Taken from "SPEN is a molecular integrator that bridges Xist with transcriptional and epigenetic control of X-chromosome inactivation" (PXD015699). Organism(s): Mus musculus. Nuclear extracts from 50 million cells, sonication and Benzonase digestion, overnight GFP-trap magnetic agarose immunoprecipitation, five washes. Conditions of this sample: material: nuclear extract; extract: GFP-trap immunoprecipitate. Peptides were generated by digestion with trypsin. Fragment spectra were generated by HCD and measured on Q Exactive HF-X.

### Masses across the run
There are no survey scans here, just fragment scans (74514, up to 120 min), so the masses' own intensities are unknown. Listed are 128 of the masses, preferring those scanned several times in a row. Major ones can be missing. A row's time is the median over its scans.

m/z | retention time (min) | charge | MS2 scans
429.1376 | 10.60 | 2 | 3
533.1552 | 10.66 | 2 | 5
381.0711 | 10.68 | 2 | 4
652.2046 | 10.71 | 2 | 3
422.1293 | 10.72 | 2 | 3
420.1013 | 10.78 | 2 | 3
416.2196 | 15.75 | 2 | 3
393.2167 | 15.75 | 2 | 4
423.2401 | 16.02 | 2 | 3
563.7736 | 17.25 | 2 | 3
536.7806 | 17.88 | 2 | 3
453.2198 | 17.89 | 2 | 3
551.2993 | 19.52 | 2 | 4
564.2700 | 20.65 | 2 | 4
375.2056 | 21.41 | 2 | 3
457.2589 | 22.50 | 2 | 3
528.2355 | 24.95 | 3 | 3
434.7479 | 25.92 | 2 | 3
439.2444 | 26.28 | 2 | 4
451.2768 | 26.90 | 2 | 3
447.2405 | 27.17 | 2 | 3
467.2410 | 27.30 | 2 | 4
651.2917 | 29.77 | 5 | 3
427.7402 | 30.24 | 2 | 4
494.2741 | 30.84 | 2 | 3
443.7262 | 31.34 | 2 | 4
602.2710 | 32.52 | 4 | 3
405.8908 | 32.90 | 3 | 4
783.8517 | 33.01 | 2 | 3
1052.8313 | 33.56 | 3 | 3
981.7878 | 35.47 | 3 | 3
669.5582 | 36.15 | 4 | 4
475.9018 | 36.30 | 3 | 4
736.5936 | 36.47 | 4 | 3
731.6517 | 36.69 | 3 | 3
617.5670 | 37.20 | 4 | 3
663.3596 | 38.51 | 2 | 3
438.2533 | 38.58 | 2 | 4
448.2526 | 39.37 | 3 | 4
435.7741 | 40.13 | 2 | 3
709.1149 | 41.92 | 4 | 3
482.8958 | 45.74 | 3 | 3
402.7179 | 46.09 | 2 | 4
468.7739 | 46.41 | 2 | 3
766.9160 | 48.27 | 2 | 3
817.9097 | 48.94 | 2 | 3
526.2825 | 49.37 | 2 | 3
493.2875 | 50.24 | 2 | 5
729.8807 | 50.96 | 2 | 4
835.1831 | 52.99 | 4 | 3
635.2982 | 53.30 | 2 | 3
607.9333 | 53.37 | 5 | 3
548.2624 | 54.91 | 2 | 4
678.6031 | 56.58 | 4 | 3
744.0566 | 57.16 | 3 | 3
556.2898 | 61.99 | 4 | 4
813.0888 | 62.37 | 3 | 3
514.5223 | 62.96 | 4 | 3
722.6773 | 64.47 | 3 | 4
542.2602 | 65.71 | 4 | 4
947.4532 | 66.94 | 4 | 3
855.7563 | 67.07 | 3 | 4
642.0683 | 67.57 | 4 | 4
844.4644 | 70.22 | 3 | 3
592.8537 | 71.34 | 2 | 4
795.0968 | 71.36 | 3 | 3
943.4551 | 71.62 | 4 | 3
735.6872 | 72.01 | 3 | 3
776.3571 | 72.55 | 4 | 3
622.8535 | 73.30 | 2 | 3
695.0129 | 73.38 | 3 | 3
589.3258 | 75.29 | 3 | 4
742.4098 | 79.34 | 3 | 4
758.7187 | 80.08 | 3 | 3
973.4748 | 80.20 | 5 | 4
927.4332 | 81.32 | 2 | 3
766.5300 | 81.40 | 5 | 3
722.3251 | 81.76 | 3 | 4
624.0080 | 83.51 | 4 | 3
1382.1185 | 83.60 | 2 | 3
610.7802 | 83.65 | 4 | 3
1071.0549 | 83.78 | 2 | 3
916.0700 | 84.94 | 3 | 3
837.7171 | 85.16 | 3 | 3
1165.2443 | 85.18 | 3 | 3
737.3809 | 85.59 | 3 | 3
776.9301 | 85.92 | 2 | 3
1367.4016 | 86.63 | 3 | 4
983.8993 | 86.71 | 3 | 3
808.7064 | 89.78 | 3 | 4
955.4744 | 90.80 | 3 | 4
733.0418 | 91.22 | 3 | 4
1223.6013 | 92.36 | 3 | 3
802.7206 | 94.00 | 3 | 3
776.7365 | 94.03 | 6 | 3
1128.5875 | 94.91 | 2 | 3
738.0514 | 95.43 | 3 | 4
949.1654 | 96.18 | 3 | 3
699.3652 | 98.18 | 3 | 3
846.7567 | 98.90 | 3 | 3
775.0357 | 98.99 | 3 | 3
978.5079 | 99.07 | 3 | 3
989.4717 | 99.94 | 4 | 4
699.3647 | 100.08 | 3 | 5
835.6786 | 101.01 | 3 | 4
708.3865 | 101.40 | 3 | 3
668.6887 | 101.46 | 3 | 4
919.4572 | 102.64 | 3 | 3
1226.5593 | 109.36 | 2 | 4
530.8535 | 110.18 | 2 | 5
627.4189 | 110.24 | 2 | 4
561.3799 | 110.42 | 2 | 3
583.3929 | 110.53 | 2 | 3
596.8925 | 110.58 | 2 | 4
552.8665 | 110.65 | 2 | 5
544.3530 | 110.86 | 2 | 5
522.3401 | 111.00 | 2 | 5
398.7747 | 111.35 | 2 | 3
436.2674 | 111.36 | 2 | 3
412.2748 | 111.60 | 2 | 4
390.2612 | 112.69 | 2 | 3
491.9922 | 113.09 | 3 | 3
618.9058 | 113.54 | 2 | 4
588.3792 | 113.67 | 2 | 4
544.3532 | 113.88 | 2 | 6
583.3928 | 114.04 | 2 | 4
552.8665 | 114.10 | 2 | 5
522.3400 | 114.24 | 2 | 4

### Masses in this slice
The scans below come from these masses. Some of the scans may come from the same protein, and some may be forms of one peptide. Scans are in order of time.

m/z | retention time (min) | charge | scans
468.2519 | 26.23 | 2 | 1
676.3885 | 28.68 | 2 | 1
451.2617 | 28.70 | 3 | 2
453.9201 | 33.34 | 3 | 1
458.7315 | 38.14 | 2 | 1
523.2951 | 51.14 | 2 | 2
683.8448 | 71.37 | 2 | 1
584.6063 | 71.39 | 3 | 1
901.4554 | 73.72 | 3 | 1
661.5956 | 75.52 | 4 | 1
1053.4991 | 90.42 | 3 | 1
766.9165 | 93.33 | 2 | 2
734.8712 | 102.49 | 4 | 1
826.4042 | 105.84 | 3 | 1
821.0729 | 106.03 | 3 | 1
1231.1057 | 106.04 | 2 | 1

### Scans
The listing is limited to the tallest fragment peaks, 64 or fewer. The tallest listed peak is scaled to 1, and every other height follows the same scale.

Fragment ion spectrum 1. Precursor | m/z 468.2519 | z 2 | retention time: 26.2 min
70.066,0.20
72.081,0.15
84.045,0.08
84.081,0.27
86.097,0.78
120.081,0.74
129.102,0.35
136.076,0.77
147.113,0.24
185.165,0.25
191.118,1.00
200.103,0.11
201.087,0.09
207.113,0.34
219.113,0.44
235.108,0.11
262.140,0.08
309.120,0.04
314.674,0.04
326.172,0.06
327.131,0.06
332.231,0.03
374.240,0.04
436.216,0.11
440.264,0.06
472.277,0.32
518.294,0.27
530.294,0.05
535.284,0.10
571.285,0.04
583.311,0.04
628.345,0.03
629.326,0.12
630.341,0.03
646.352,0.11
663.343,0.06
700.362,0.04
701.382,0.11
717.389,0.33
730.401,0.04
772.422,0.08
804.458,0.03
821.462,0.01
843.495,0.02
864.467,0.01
Peptide: AFAQGSNLK - 0.99
Annotated peaks: 84.045 is imm(Q-NH3) | 84.081 is imm(K-NH3) | 86.097 is imm(L/I) | 120.081 is imm(F) | 129.102 is y1-H2O | 147.113 is y1 | 191.118 is a2 | 200.103 is internal-AQ | 219.113 is b2 | 314.674 is y6-H2O 2+ | 374.240 is y3 | 518.294 is y5 | 628.345 is y6-H2O | 629.326 is y6-NH3 | 646.352 is y6 | 700.362 is y7-NH3 | 717.389 is y7

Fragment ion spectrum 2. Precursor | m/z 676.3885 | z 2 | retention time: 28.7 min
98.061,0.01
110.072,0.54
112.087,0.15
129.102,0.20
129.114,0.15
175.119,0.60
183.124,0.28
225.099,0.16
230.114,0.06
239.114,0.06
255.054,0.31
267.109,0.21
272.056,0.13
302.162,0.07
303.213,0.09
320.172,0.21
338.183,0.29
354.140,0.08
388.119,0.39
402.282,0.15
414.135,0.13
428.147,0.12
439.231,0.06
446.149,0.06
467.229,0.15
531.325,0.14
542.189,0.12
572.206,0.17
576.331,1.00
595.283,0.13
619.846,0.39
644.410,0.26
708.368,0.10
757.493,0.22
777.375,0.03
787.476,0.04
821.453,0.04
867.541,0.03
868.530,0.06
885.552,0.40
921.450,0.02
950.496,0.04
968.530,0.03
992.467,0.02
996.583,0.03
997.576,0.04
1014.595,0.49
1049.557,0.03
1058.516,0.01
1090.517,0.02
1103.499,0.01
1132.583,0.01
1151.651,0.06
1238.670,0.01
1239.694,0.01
Peptide: LSHEQLLEVKR - 0.99
Annotated peaks: 110.072 is imm(H) | 112.087 is imm(R-NH3) | 129.114 is imm(R) | 175.119 is y1 | 225.099 is internal-SH | 239.114 is internal-HE-CO | 267.109 is internal-HE | 303.213 is y2 | 320.172 is b3-H2O | 338.183 is b3 | 354.140 is internal-SHE | 402.282 is y3 | 439.231 is a4 | 467.229 is b4 | 531.325 is y4 | 576.331 is y9 2+ | 595.283 is b5 | 619.846 is y10 2+ | 644.410 is y5 | 708.368 is b6 | 757.493 is y6 | 821.453 is b7 | 867.541 is y7-H2O | 868.530 is y7-NH3 | 885.552 is y7 | 950.496 is b8 | 996.583 is y8-H2O | 997.576 is y8-NH3 | 1014.595 is y8 | 1049.557 is b9 | 1151.651 is y9

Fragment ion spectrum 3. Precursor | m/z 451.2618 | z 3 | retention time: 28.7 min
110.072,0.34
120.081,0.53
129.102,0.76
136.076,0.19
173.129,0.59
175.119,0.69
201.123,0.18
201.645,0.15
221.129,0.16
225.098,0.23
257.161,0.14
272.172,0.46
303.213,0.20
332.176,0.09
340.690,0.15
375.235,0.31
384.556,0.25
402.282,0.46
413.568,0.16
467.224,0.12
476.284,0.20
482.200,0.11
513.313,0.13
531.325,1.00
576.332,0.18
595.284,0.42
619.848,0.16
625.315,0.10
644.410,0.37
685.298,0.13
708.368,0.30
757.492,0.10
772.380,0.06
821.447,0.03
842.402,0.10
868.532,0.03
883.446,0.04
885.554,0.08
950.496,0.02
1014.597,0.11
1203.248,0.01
Same neutral mass as scan 2, in a different charge state and at about the same time. Shared peaks include that scan's y3, y4, y5, y6, y7, y8, y9 2+ and y10 2+.
Peptide: LSHEQLLEVKR - 0.99
Annotated peaks: 110.072 is imm(H) | 173.129 is a2 | 175.119 is y1 | 201.123 is b2 | 201.645 is y3 2+ | 225.098 is internal-SH | 257.161 is y4-H2O 2+ | 303.213 is y2 | 384.556 is y9 3+ | 402.282 is y3 | 413.568 is y10 3+ | 467.224 is b4 | 482.200 is internal-SHEQ | 513.313 is y4-H2O | 531.325 is y4 | 576.332 is y9 2+ | 595.284 is b5 | 619.848 is y10 2+ | 644.410 is y5 | 708.368 is b6 | 757.492 is y6 | 821.447 is b7 | 868.532 is y7-NH3 | 885.554 is y7 | 950.496 is b8 | 1014.597 is y8

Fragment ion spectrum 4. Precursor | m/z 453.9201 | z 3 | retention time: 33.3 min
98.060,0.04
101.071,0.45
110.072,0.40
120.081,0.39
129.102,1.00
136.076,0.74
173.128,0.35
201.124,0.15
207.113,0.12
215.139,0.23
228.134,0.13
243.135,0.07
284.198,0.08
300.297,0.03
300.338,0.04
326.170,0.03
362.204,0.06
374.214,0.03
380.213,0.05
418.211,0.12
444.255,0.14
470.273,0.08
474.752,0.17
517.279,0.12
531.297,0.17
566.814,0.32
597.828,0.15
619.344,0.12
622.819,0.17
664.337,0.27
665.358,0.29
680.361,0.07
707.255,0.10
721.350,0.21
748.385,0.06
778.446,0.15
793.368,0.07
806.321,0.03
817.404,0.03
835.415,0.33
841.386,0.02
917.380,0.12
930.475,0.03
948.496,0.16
Peptide: GAVALLSEKEASGK - 0.99
Annotated peaks: 101.071 is a2 | 129.102 is y1-H2O | 228.134 is b3 | 284.198 is internal-VAL | 362.204 is y4 | 418.211 is y8 2+ | 474.752 is y9 2+ | 531.297 is y10 2+ | 566.814 is y11 2+ | 619.344 is y6 | 748.385 is y7 | 817.404 is y8-H2O | 835.415 is y8 | 948.496 is y9

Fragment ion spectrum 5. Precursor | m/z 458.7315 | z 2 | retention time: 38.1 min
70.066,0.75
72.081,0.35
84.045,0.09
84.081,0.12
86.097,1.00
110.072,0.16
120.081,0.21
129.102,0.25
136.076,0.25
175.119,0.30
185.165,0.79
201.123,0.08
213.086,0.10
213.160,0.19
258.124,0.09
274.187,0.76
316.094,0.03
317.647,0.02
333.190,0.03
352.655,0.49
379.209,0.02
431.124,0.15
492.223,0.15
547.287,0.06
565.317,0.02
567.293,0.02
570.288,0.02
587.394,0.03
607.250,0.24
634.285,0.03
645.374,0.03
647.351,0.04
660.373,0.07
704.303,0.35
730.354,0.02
Peptide: LVPDCDVR - 0.99
Annotated peaks: 70.066 is imm(P) | 72.081 is imm(V) | 86.097 is imm(L/I) | 175.119 is y1 | 185.165 is a2 | 213.086 is internal-PD | 213.160 is b2 | 274.187 is y2 | 316.094 is internal-PDC | 352.655 is y6 2+ | 431.124 is internal-PDCD | 492.223 is y4 | 607.250 is y5 | 704.303 is y6

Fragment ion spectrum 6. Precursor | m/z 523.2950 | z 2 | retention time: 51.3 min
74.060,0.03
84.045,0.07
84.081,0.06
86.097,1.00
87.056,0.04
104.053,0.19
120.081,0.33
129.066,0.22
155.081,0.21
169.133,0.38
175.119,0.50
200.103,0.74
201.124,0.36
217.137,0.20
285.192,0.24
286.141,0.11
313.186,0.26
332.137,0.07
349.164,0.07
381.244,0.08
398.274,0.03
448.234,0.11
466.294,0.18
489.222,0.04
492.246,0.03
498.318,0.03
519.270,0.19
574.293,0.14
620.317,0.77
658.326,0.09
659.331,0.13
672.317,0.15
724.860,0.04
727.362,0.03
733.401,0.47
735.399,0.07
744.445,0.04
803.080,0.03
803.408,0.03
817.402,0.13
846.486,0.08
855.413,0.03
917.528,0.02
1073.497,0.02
Peptide: GAALITAVACR - 0.99
Annotated peaks: 74.060 is imm(T) | 86.097 is imm(L/I) | 129.066 is b2 | 175.119 is y1 | 200.103 is b3 | 285.192 is a4 | 313.186 is b4 | 332.137 is y3-NH3 | 349.164 is y3 | 448.234 is y4 | 519.270 is y5 | 620.317 is y6 | 733.401 is y7 | 846.486 is y8 | 917.528 is y9

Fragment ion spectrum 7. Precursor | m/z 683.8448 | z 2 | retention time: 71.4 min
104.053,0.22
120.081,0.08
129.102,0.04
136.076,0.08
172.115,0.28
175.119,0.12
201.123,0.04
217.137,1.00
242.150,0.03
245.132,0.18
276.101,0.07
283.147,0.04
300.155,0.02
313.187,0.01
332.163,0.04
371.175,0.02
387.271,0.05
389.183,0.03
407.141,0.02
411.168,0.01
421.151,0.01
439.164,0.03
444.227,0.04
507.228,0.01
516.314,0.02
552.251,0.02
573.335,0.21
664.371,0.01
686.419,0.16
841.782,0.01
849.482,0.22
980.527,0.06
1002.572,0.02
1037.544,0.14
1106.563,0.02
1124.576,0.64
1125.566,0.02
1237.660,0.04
Peptide: no reliable match

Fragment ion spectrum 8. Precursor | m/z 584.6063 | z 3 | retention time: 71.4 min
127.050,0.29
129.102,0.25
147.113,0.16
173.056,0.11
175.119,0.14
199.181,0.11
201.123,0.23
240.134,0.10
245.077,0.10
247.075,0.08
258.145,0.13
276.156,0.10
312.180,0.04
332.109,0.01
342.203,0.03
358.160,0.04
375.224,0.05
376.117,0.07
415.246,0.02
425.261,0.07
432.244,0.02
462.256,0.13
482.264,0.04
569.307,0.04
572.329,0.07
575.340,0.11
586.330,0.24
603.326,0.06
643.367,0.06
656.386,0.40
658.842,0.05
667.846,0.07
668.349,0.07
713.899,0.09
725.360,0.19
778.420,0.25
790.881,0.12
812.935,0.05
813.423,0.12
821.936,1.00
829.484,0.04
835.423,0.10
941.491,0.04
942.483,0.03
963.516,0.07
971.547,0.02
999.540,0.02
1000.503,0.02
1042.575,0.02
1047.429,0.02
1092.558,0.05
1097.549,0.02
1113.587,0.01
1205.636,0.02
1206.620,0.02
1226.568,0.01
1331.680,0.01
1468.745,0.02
Peptide: no reliable match

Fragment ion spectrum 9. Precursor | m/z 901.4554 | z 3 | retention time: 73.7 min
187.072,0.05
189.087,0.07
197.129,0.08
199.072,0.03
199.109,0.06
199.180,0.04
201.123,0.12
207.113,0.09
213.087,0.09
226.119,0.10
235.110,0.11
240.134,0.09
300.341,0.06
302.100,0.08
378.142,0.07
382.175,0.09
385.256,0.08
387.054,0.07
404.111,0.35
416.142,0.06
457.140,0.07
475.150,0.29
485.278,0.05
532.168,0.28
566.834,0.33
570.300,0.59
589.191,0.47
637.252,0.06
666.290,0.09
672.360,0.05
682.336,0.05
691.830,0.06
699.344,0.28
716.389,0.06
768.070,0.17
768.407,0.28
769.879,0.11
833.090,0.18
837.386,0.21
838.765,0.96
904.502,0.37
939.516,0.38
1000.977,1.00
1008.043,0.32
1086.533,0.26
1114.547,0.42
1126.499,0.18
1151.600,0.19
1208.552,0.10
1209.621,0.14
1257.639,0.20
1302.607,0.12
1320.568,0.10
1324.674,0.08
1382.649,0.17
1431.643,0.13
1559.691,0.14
Peptide: STPDGTEHGEFLALDLGGTNFRVLR - 0.60
Annotated peaks: 189.087 is b2 | 566.834 is y10 2+ | 838.765 is y23 3+ | 939.516 is y17 2+ | 1008.043 is y18 2+ | 1151.600 is y21 2+ | 1257.639 is y23 2+

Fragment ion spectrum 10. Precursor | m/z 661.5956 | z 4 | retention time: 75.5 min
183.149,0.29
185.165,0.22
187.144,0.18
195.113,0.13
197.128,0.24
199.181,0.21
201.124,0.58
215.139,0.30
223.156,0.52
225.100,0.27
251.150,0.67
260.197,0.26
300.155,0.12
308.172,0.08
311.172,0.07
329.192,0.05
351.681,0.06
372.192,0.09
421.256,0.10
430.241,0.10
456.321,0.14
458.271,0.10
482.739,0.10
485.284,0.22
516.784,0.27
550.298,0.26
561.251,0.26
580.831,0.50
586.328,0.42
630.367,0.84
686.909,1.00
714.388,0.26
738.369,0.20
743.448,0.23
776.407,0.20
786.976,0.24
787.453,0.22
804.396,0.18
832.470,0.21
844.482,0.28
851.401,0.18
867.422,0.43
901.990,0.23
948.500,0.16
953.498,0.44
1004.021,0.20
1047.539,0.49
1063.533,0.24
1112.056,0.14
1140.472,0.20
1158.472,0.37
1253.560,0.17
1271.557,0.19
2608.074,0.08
Peptide: HLGLESTCDDSIIVKEVCTVVARR - 0.99
Annotated peaks: 201.124 is internal-SI | 223.156 is a2 | 251.150 is b2 | 300.155 is internal-GLE | 308.172 is b3 | 421.256 is b4 | 458.271 is y12 3+ | 516.784 is y9 2+ | 550.298 is b5 | 580.831 is y10 2+ | 630.367 is y11 2+ | 686.909 is y12 2+ | 743.448 is y13 2+ | 844.482 is y15 2+ | 901.990 is y16 2+ | 953.498 is y17 2+ | 1004.021 is y18 2+ | 1047.539 is y19 2+ | 1112.056 is y20 2+ | 1140.472 is b11-H2O | 1158.472 is b11 | 1271.557 is b12

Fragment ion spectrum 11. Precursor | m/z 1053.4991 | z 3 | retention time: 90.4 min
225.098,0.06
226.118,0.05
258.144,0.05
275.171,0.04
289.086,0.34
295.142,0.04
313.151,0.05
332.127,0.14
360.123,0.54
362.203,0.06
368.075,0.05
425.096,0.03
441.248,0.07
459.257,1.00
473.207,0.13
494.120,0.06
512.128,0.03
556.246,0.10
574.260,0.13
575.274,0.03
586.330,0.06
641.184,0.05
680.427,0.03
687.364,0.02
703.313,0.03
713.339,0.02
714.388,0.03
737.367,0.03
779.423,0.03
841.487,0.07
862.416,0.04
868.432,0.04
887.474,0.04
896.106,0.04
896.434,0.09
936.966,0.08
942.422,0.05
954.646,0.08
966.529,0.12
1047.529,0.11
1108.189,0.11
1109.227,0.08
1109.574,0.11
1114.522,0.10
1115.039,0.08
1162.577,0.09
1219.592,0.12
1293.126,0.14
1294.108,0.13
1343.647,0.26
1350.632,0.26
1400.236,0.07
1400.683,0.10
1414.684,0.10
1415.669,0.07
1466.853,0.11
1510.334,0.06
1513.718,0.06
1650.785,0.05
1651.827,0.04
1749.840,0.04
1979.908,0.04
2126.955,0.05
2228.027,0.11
Peptide: (+42.01)-MDALTFDDVHVHFTREEWSLLDPSQK - 0.99
Annotated peaks: 258.144 is y2-NH3 | 275.171 is y2 | 289.086 is b2 | 295.142 is internal-PSQ-H2O | 313.151 is internal-PSQ | 332.127 is a3 | 360.123 is b3 | 362.203 is y3 | 441.248 is y4-H2O | 459.257 is y4 | 473.207 is b4 | 556.246 is b5-H2O | 687.364 is y6 | 703.313 is b6-H2O | 868.432 is y14 2+ | 936.966 is y15 2+ | 1219.592 is y20 2+ | 1343.647 is y22 2+ | 1350.632 is b22 2+

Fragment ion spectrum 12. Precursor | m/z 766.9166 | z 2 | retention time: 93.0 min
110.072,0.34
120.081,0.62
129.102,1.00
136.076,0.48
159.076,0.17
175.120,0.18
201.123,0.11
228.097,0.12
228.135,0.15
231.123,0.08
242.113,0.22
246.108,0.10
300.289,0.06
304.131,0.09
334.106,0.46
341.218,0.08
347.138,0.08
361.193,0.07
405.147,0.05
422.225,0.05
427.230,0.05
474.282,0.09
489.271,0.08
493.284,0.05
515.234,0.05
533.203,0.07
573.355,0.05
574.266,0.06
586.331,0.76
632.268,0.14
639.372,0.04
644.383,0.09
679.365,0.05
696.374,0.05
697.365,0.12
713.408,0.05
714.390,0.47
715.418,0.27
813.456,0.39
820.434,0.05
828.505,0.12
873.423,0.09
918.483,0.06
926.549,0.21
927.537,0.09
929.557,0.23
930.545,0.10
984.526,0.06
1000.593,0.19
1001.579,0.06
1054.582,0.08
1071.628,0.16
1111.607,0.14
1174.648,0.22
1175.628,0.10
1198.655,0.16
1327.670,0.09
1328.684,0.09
Peptide: SASLCAATLAAVLWR - 0.99
Annotated peaks: 159.076 is b2 | 175.120 is y1 | 228.097 is b3-H2O | 246.108 is b3 | 304.131 is internal-SLC | 347.138 is internal-CAAT | 361.193 is y2 | 474.282 is y3 | 515.234 is b6-H2O | 573.355 is y4 | 644.383 is y5 | 679.365 is y13-NH3 2+ | 714.390 is y14-H2O 2+ | 715.418 is y6 | 828.505 is y7 | 929.557 is y8 | 1000.593 is y9 | 1071.628 is y10 | 1174.648 is y11

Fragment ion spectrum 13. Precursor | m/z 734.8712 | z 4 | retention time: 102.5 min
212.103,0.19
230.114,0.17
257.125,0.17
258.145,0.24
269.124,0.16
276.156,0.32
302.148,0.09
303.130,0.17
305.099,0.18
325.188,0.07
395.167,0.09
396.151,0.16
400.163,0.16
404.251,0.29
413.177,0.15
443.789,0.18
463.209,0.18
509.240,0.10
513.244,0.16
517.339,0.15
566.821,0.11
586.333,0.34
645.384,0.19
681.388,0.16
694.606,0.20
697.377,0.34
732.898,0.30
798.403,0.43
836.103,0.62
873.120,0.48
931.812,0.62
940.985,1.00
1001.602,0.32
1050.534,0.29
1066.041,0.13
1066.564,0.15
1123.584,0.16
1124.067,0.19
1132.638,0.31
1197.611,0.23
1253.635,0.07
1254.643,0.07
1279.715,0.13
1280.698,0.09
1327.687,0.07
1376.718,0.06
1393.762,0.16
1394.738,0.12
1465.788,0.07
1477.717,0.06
Peptide: GSGTQLFDHIAECLANFMDKLQIKEK - 0.99
Annotated peaks: 212.103 is internal-TQ-H2O | 230.114 is internal-TQ | 258.145 is y2-H2O | 276.156 is y2 | 303.130 is b4 | 400.163 is internal-FDH | 404.251 is y3 | 413.177 is b5-H2O | 443.789 is y7 2+ | 463.209 is b9-H2O 2+ | 513.244 is internal-LFDH | 517.339 is y4 | 566.821 is y9 2+ | 645.384 is y5 | 697.377 is y11 2+ | 732.898 is y12 2+ | 798.403 is y20 3+ | 836.103 is y21 3+ | 940.985 is y16 2+ | 1001.602 is y8 | 1066.041 is y18 2+ | 1123.584 is y19 2+ | 1132.638 is y9 | 1253.635 is y21 2+ | 1279.715 is y10 | 1376.718 is y11-NH3 | 1393.762 is y11

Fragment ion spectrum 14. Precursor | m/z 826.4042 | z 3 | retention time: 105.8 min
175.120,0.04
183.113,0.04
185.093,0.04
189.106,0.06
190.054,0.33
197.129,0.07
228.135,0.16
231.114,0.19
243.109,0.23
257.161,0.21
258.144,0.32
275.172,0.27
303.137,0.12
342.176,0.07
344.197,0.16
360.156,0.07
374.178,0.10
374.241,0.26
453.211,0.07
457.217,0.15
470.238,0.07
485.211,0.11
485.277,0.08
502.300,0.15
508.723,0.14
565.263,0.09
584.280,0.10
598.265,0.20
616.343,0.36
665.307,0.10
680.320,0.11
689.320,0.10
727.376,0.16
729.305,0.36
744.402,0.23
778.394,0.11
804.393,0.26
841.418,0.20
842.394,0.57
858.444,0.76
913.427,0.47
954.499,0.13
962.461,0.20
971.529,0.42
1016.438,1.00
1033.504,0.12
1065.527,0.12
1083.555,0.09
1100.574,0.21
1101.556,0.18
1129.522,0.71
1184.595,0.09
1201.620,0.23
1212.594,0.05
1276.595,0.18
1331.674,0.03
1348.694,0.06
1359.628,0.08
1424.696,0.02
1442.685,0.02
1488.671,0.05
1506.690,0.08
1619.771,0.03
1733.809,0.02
Peptide: (+42.01)-M(+15.99)IASHMIACLFTELNQNQVQK - 0.99
Annotated peaks: 190.054 is b1 | 228.135 is internal-LN | 243.109 is internal-NQ | 257.161 is y2-H2O | 258.144 is y2-NH3 | 275.172 is y2 | 303.137 is b2 | 342.176 is internal-NQV | 374.178 is b3 | 374.241 is y3 | 457.217 is b8 2+ | 470.238 is internal-LNQN | 485.211 is internal-NQNQ | 485.277 is y4-NH3 | 502.300 is y4 | 508.723 is b9 2+ | 565.263 is b10 2+ | 598.265 is b5 | 616.343 is y5 | 665.307 is b6-CH4SO | 680.320 is b12-H2O 2+ | 689.320 is b12 2+ | 727.376 is y6-NH3 | 729.305 is b6 | 744.402 is y6 | 778.394 is b7-CH4SO | 841.418 is y7-NH3 | 842.394 is b7 | 858.444 is y7 | 913.427 is b8 | 954.499 is y8-NH3 | 971.529 is y8 | 1016.438 is b9 | 1065.527 is b10-CH4SO | 1083.555 is y9-NH3 | 1100.574 is y9 | 1129.522 is b10 | 1184.595 is y10-NH3 | 1201.620 is y10 | 1212.594 is b11-CH4SO | 1276.595 is b11 | 1331.674 is y11-NH3 | 1348.694 is y11 | 1359.628 is b12-H2O | 1442.685 is b13-CH4SO | 1488.671 is b13-H2O | 1506.690 is b13 | 1619.771 is b14 | 1733.809 is b15

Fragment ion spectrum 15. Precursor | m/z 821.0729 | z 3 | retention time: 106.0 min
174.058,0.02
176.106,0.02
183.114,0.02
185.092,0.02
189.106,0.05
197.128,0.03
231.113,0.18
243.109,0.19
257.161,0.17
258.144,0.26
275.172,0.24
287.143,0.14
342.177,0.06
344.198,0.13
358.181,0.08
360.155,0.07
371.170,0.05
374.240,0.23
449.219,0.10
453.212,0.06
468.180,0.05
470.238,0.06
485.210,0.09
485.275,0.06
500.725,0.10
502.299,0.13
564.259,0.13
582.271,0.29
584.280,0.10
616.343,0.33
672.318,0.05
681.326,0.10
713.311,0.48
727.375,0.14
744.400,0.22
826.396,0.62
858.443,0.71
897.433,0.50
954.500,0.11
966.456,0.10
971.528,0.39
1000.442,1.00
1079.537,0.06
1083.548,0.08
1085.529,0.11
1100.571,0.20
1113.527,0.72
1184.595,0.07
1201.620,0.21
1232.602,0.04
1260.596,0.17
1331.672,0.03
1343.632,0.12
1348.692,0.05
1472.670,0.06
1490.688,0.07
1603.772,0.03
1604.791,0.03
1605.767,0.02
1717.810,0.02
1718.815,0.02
Compared with scan 14, this peptide measures about 15.99 Da lighter. Shared peaks include scan 14's y4, y5, y6, y7, y8, y9, y10 and y11. Moved by the same mass: that scan's b1 to 174.058, b2 to 287.143, b3 to 358.181, b5 to 582.271, b6 to 713.311.
Peptide: (+42.01)-MIASHMIACLFTELNQNQVQK - 0.99
Annotated peaks: 174.058 is b1 | 243.109 is internal-NQ | 257.161 is y2-H2O | 258.144 is y2-NH3 | 275.172 is y2 | 287.143 is b2 | 342.177 is internal-NQV | 358.181 is b3 | 371.170 is internal-QNQ | 374.240 is y3 | 449.219 is b8 2+ | 470.238 is internal-LNQN | 485.210 is internal-NQNQ | 485.275 is y4-NH3 | 500.725 is b9 2+ | 502.299 is y4 | 564.259 is b5-H2O | 582.271 is b5 | 616.343 is y5 | 672.318 is b12-H2O 2+ | 681.326 is b12 2+ | 713.311 is b6 | 727.375 is y6-NH3 | 744.400 is y6 | 826.396 is b7 | 858.443 is y7 | 897.433 is b8 | 954.500 is y8-NH3 | 971.528 is y8 | 1000.442 is b9 | 1083.548 is y9-NH3 | 1085.529 is a10 | 1100.571 is y9 | 1113.527 is b10 | 1184.595 is y10-NH3 | 1201.620 is y10 | 1232.602 is a11 | 1260.596 is b11 | 1331.672 is y11-NH3 | 1343.632 is b12-H2O | 1348.692 is y11 | 1472.670 is b13-H2O | 1490.688 is b13 | 1603.772 is b14 | 1717.810 is b15 | 1718.815 is b15 13C

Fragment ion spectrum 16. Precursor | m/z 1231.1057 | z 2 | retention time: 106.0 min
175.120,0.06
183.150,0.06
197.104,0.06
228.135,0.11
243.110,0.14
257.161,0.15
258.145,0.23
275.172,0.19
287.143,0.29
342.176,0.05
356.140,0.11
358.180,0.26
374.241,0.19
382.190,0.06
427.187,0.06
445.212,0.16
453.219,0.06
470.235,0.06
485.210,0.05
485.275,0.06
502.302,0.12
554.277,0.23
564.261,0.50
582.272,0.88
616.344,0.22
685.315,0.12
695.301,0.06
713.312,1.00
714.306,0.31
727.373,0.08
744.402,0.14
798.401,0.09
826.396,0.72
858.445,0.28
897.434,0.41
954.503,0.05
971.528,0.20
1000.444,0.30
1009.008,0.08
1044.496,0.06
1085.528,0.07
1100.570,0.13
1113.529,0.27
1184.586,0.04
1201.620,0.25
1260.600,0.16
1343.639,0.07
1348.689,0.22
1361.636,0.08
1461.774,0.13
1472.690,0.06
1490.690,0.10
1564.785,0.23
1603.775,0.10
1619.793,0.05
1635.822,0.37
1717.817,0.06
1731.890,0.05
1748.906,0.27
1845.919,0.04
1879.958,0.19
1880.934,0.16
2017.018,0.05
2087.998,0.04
The same neutral mass as scan 15, at another charge and at about the same time. The peaks in common include scan 15's y4, y5, y6, y7, y8, y9, y10 and y11.
Peptide: (+42.01)-MIASHMIACLFTELNQNQVQK - 0.99
Annotated peaks: 228.135 is internal-LN | 243.110 is internal-NQ | 257.161 is y2-H2O | 258.145 is y2-NH3 | 275.172 is y2 | 287.143 is b2 | 342.176 is internal-NQV | 356.140 is internal-SHM | 358.180 is b3 | 374.241 is y3 | 382.190 is internal-HMI | 445.212 is b4 | 470.235 is internal-LNQN | 485.210 is internal-NQNQ | 485.275 is y4-NH3 | 502.302 is y4 | 554.277 is a5 | 564.261 is b5-H2O | 582.272 is b5 | 616.344 is y5 | 685.315 is a6 | 695.301 is b6-H2O | 713.312 is b6 | 727.373 is y6-NH3 | 744.402 is y6 | 798.401 is a7 | 826.396 is b7 | 858.445 is y7 | 897.434 is b8 | 954.503 is y8-NH3 | 971.528 is y8 | 1000.444 is b9 | 1009.008 is y17 2+ | 1044.496 is b18 2+ | 1085.528 is a10 | 1100.570 is y9 | 1113.529 is b10 | 1184.586 is y10-NH3 | 1201.620 is y10 | 1260.600 is b11 | 1343.639 is b12-H2O | 1348.689 is y11 | 1361.636 is b12 | 1461.774 is y12 | 1472.690 is b13-H2O | 1490.690 is b13 | 1564.785 is y13 | 1603.775 is b14 | 1635.822 is y14 | 1717.817 is b15 | 1731.890 is y15-NH3 | 1748.906 is y15 | 1879.958 is y16 | 2017.018 is y17

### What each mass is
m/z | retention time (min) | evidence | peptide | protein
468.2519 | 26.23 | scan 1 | AFAQGSNLK | Predicted gene 17067 (E9Q6S4)
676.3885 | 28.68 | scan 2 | LSHEQLLEVKR | Hk2
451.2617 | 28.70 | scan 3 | LSHEQLLEVKR | Hk2
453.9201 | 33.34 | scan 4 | GAVALLSEKEASGK | Rsbn1l
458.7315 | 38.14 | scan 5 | LVPDCDVR | Hk2
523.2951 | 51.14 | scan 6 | GAALITAVACR | Hk2
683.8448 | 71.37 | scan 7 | not assigned | -
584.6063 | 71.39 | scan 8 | not assigned | -
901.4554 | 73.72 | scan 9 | STPDGTEHGEFLALDLGGTNFRVLR (uncertain) | Hk2, if the peptide is right
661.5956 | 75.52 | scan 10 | HLGLESTCDDSIIVKEVCTVVARR | Hk2
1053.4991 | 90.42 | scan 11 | (+42.01)-MDALTFDDVHVHFTREEWSLLDPSQK | Predicted gene 17067 (E9Q6S4)
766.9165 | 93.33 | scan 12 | SASLCAATLAAVLWR | Hk2
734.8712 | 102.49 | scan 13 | GSGTQLFDHIAECLANFMDKLQIKEK | Hk2
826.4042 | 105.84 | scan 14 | (+42.01)-M(+15.99)IASHMIACLFTELNQNQVQK | Hk2
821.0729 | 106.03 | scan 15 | (+42.01)-MIASHMIACLFTELNQNQVQK | Hk2
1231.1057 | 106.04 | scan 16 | (+42.01)-MIASHMIACLFTELNQNQVQK | Hk2

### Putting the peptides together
- Scans 1 and 11: 2 peptides of Predicted gene 17067 (Gm17067, E9Q6S4). These scans cover residues 1-26 and 167-175 of its 354 residues.
- Scans 2, 3, 5, 6, 10, 12, 13, 14, 15 and 16: 7 peptides of Hexokinase-2 (Hk2, O08528). These scans cover residues 1-21, 121-146, 382-396, 434-441, 479-489, 806-829 and 900-910 of its 917 residues. Scan 9 may belong here too.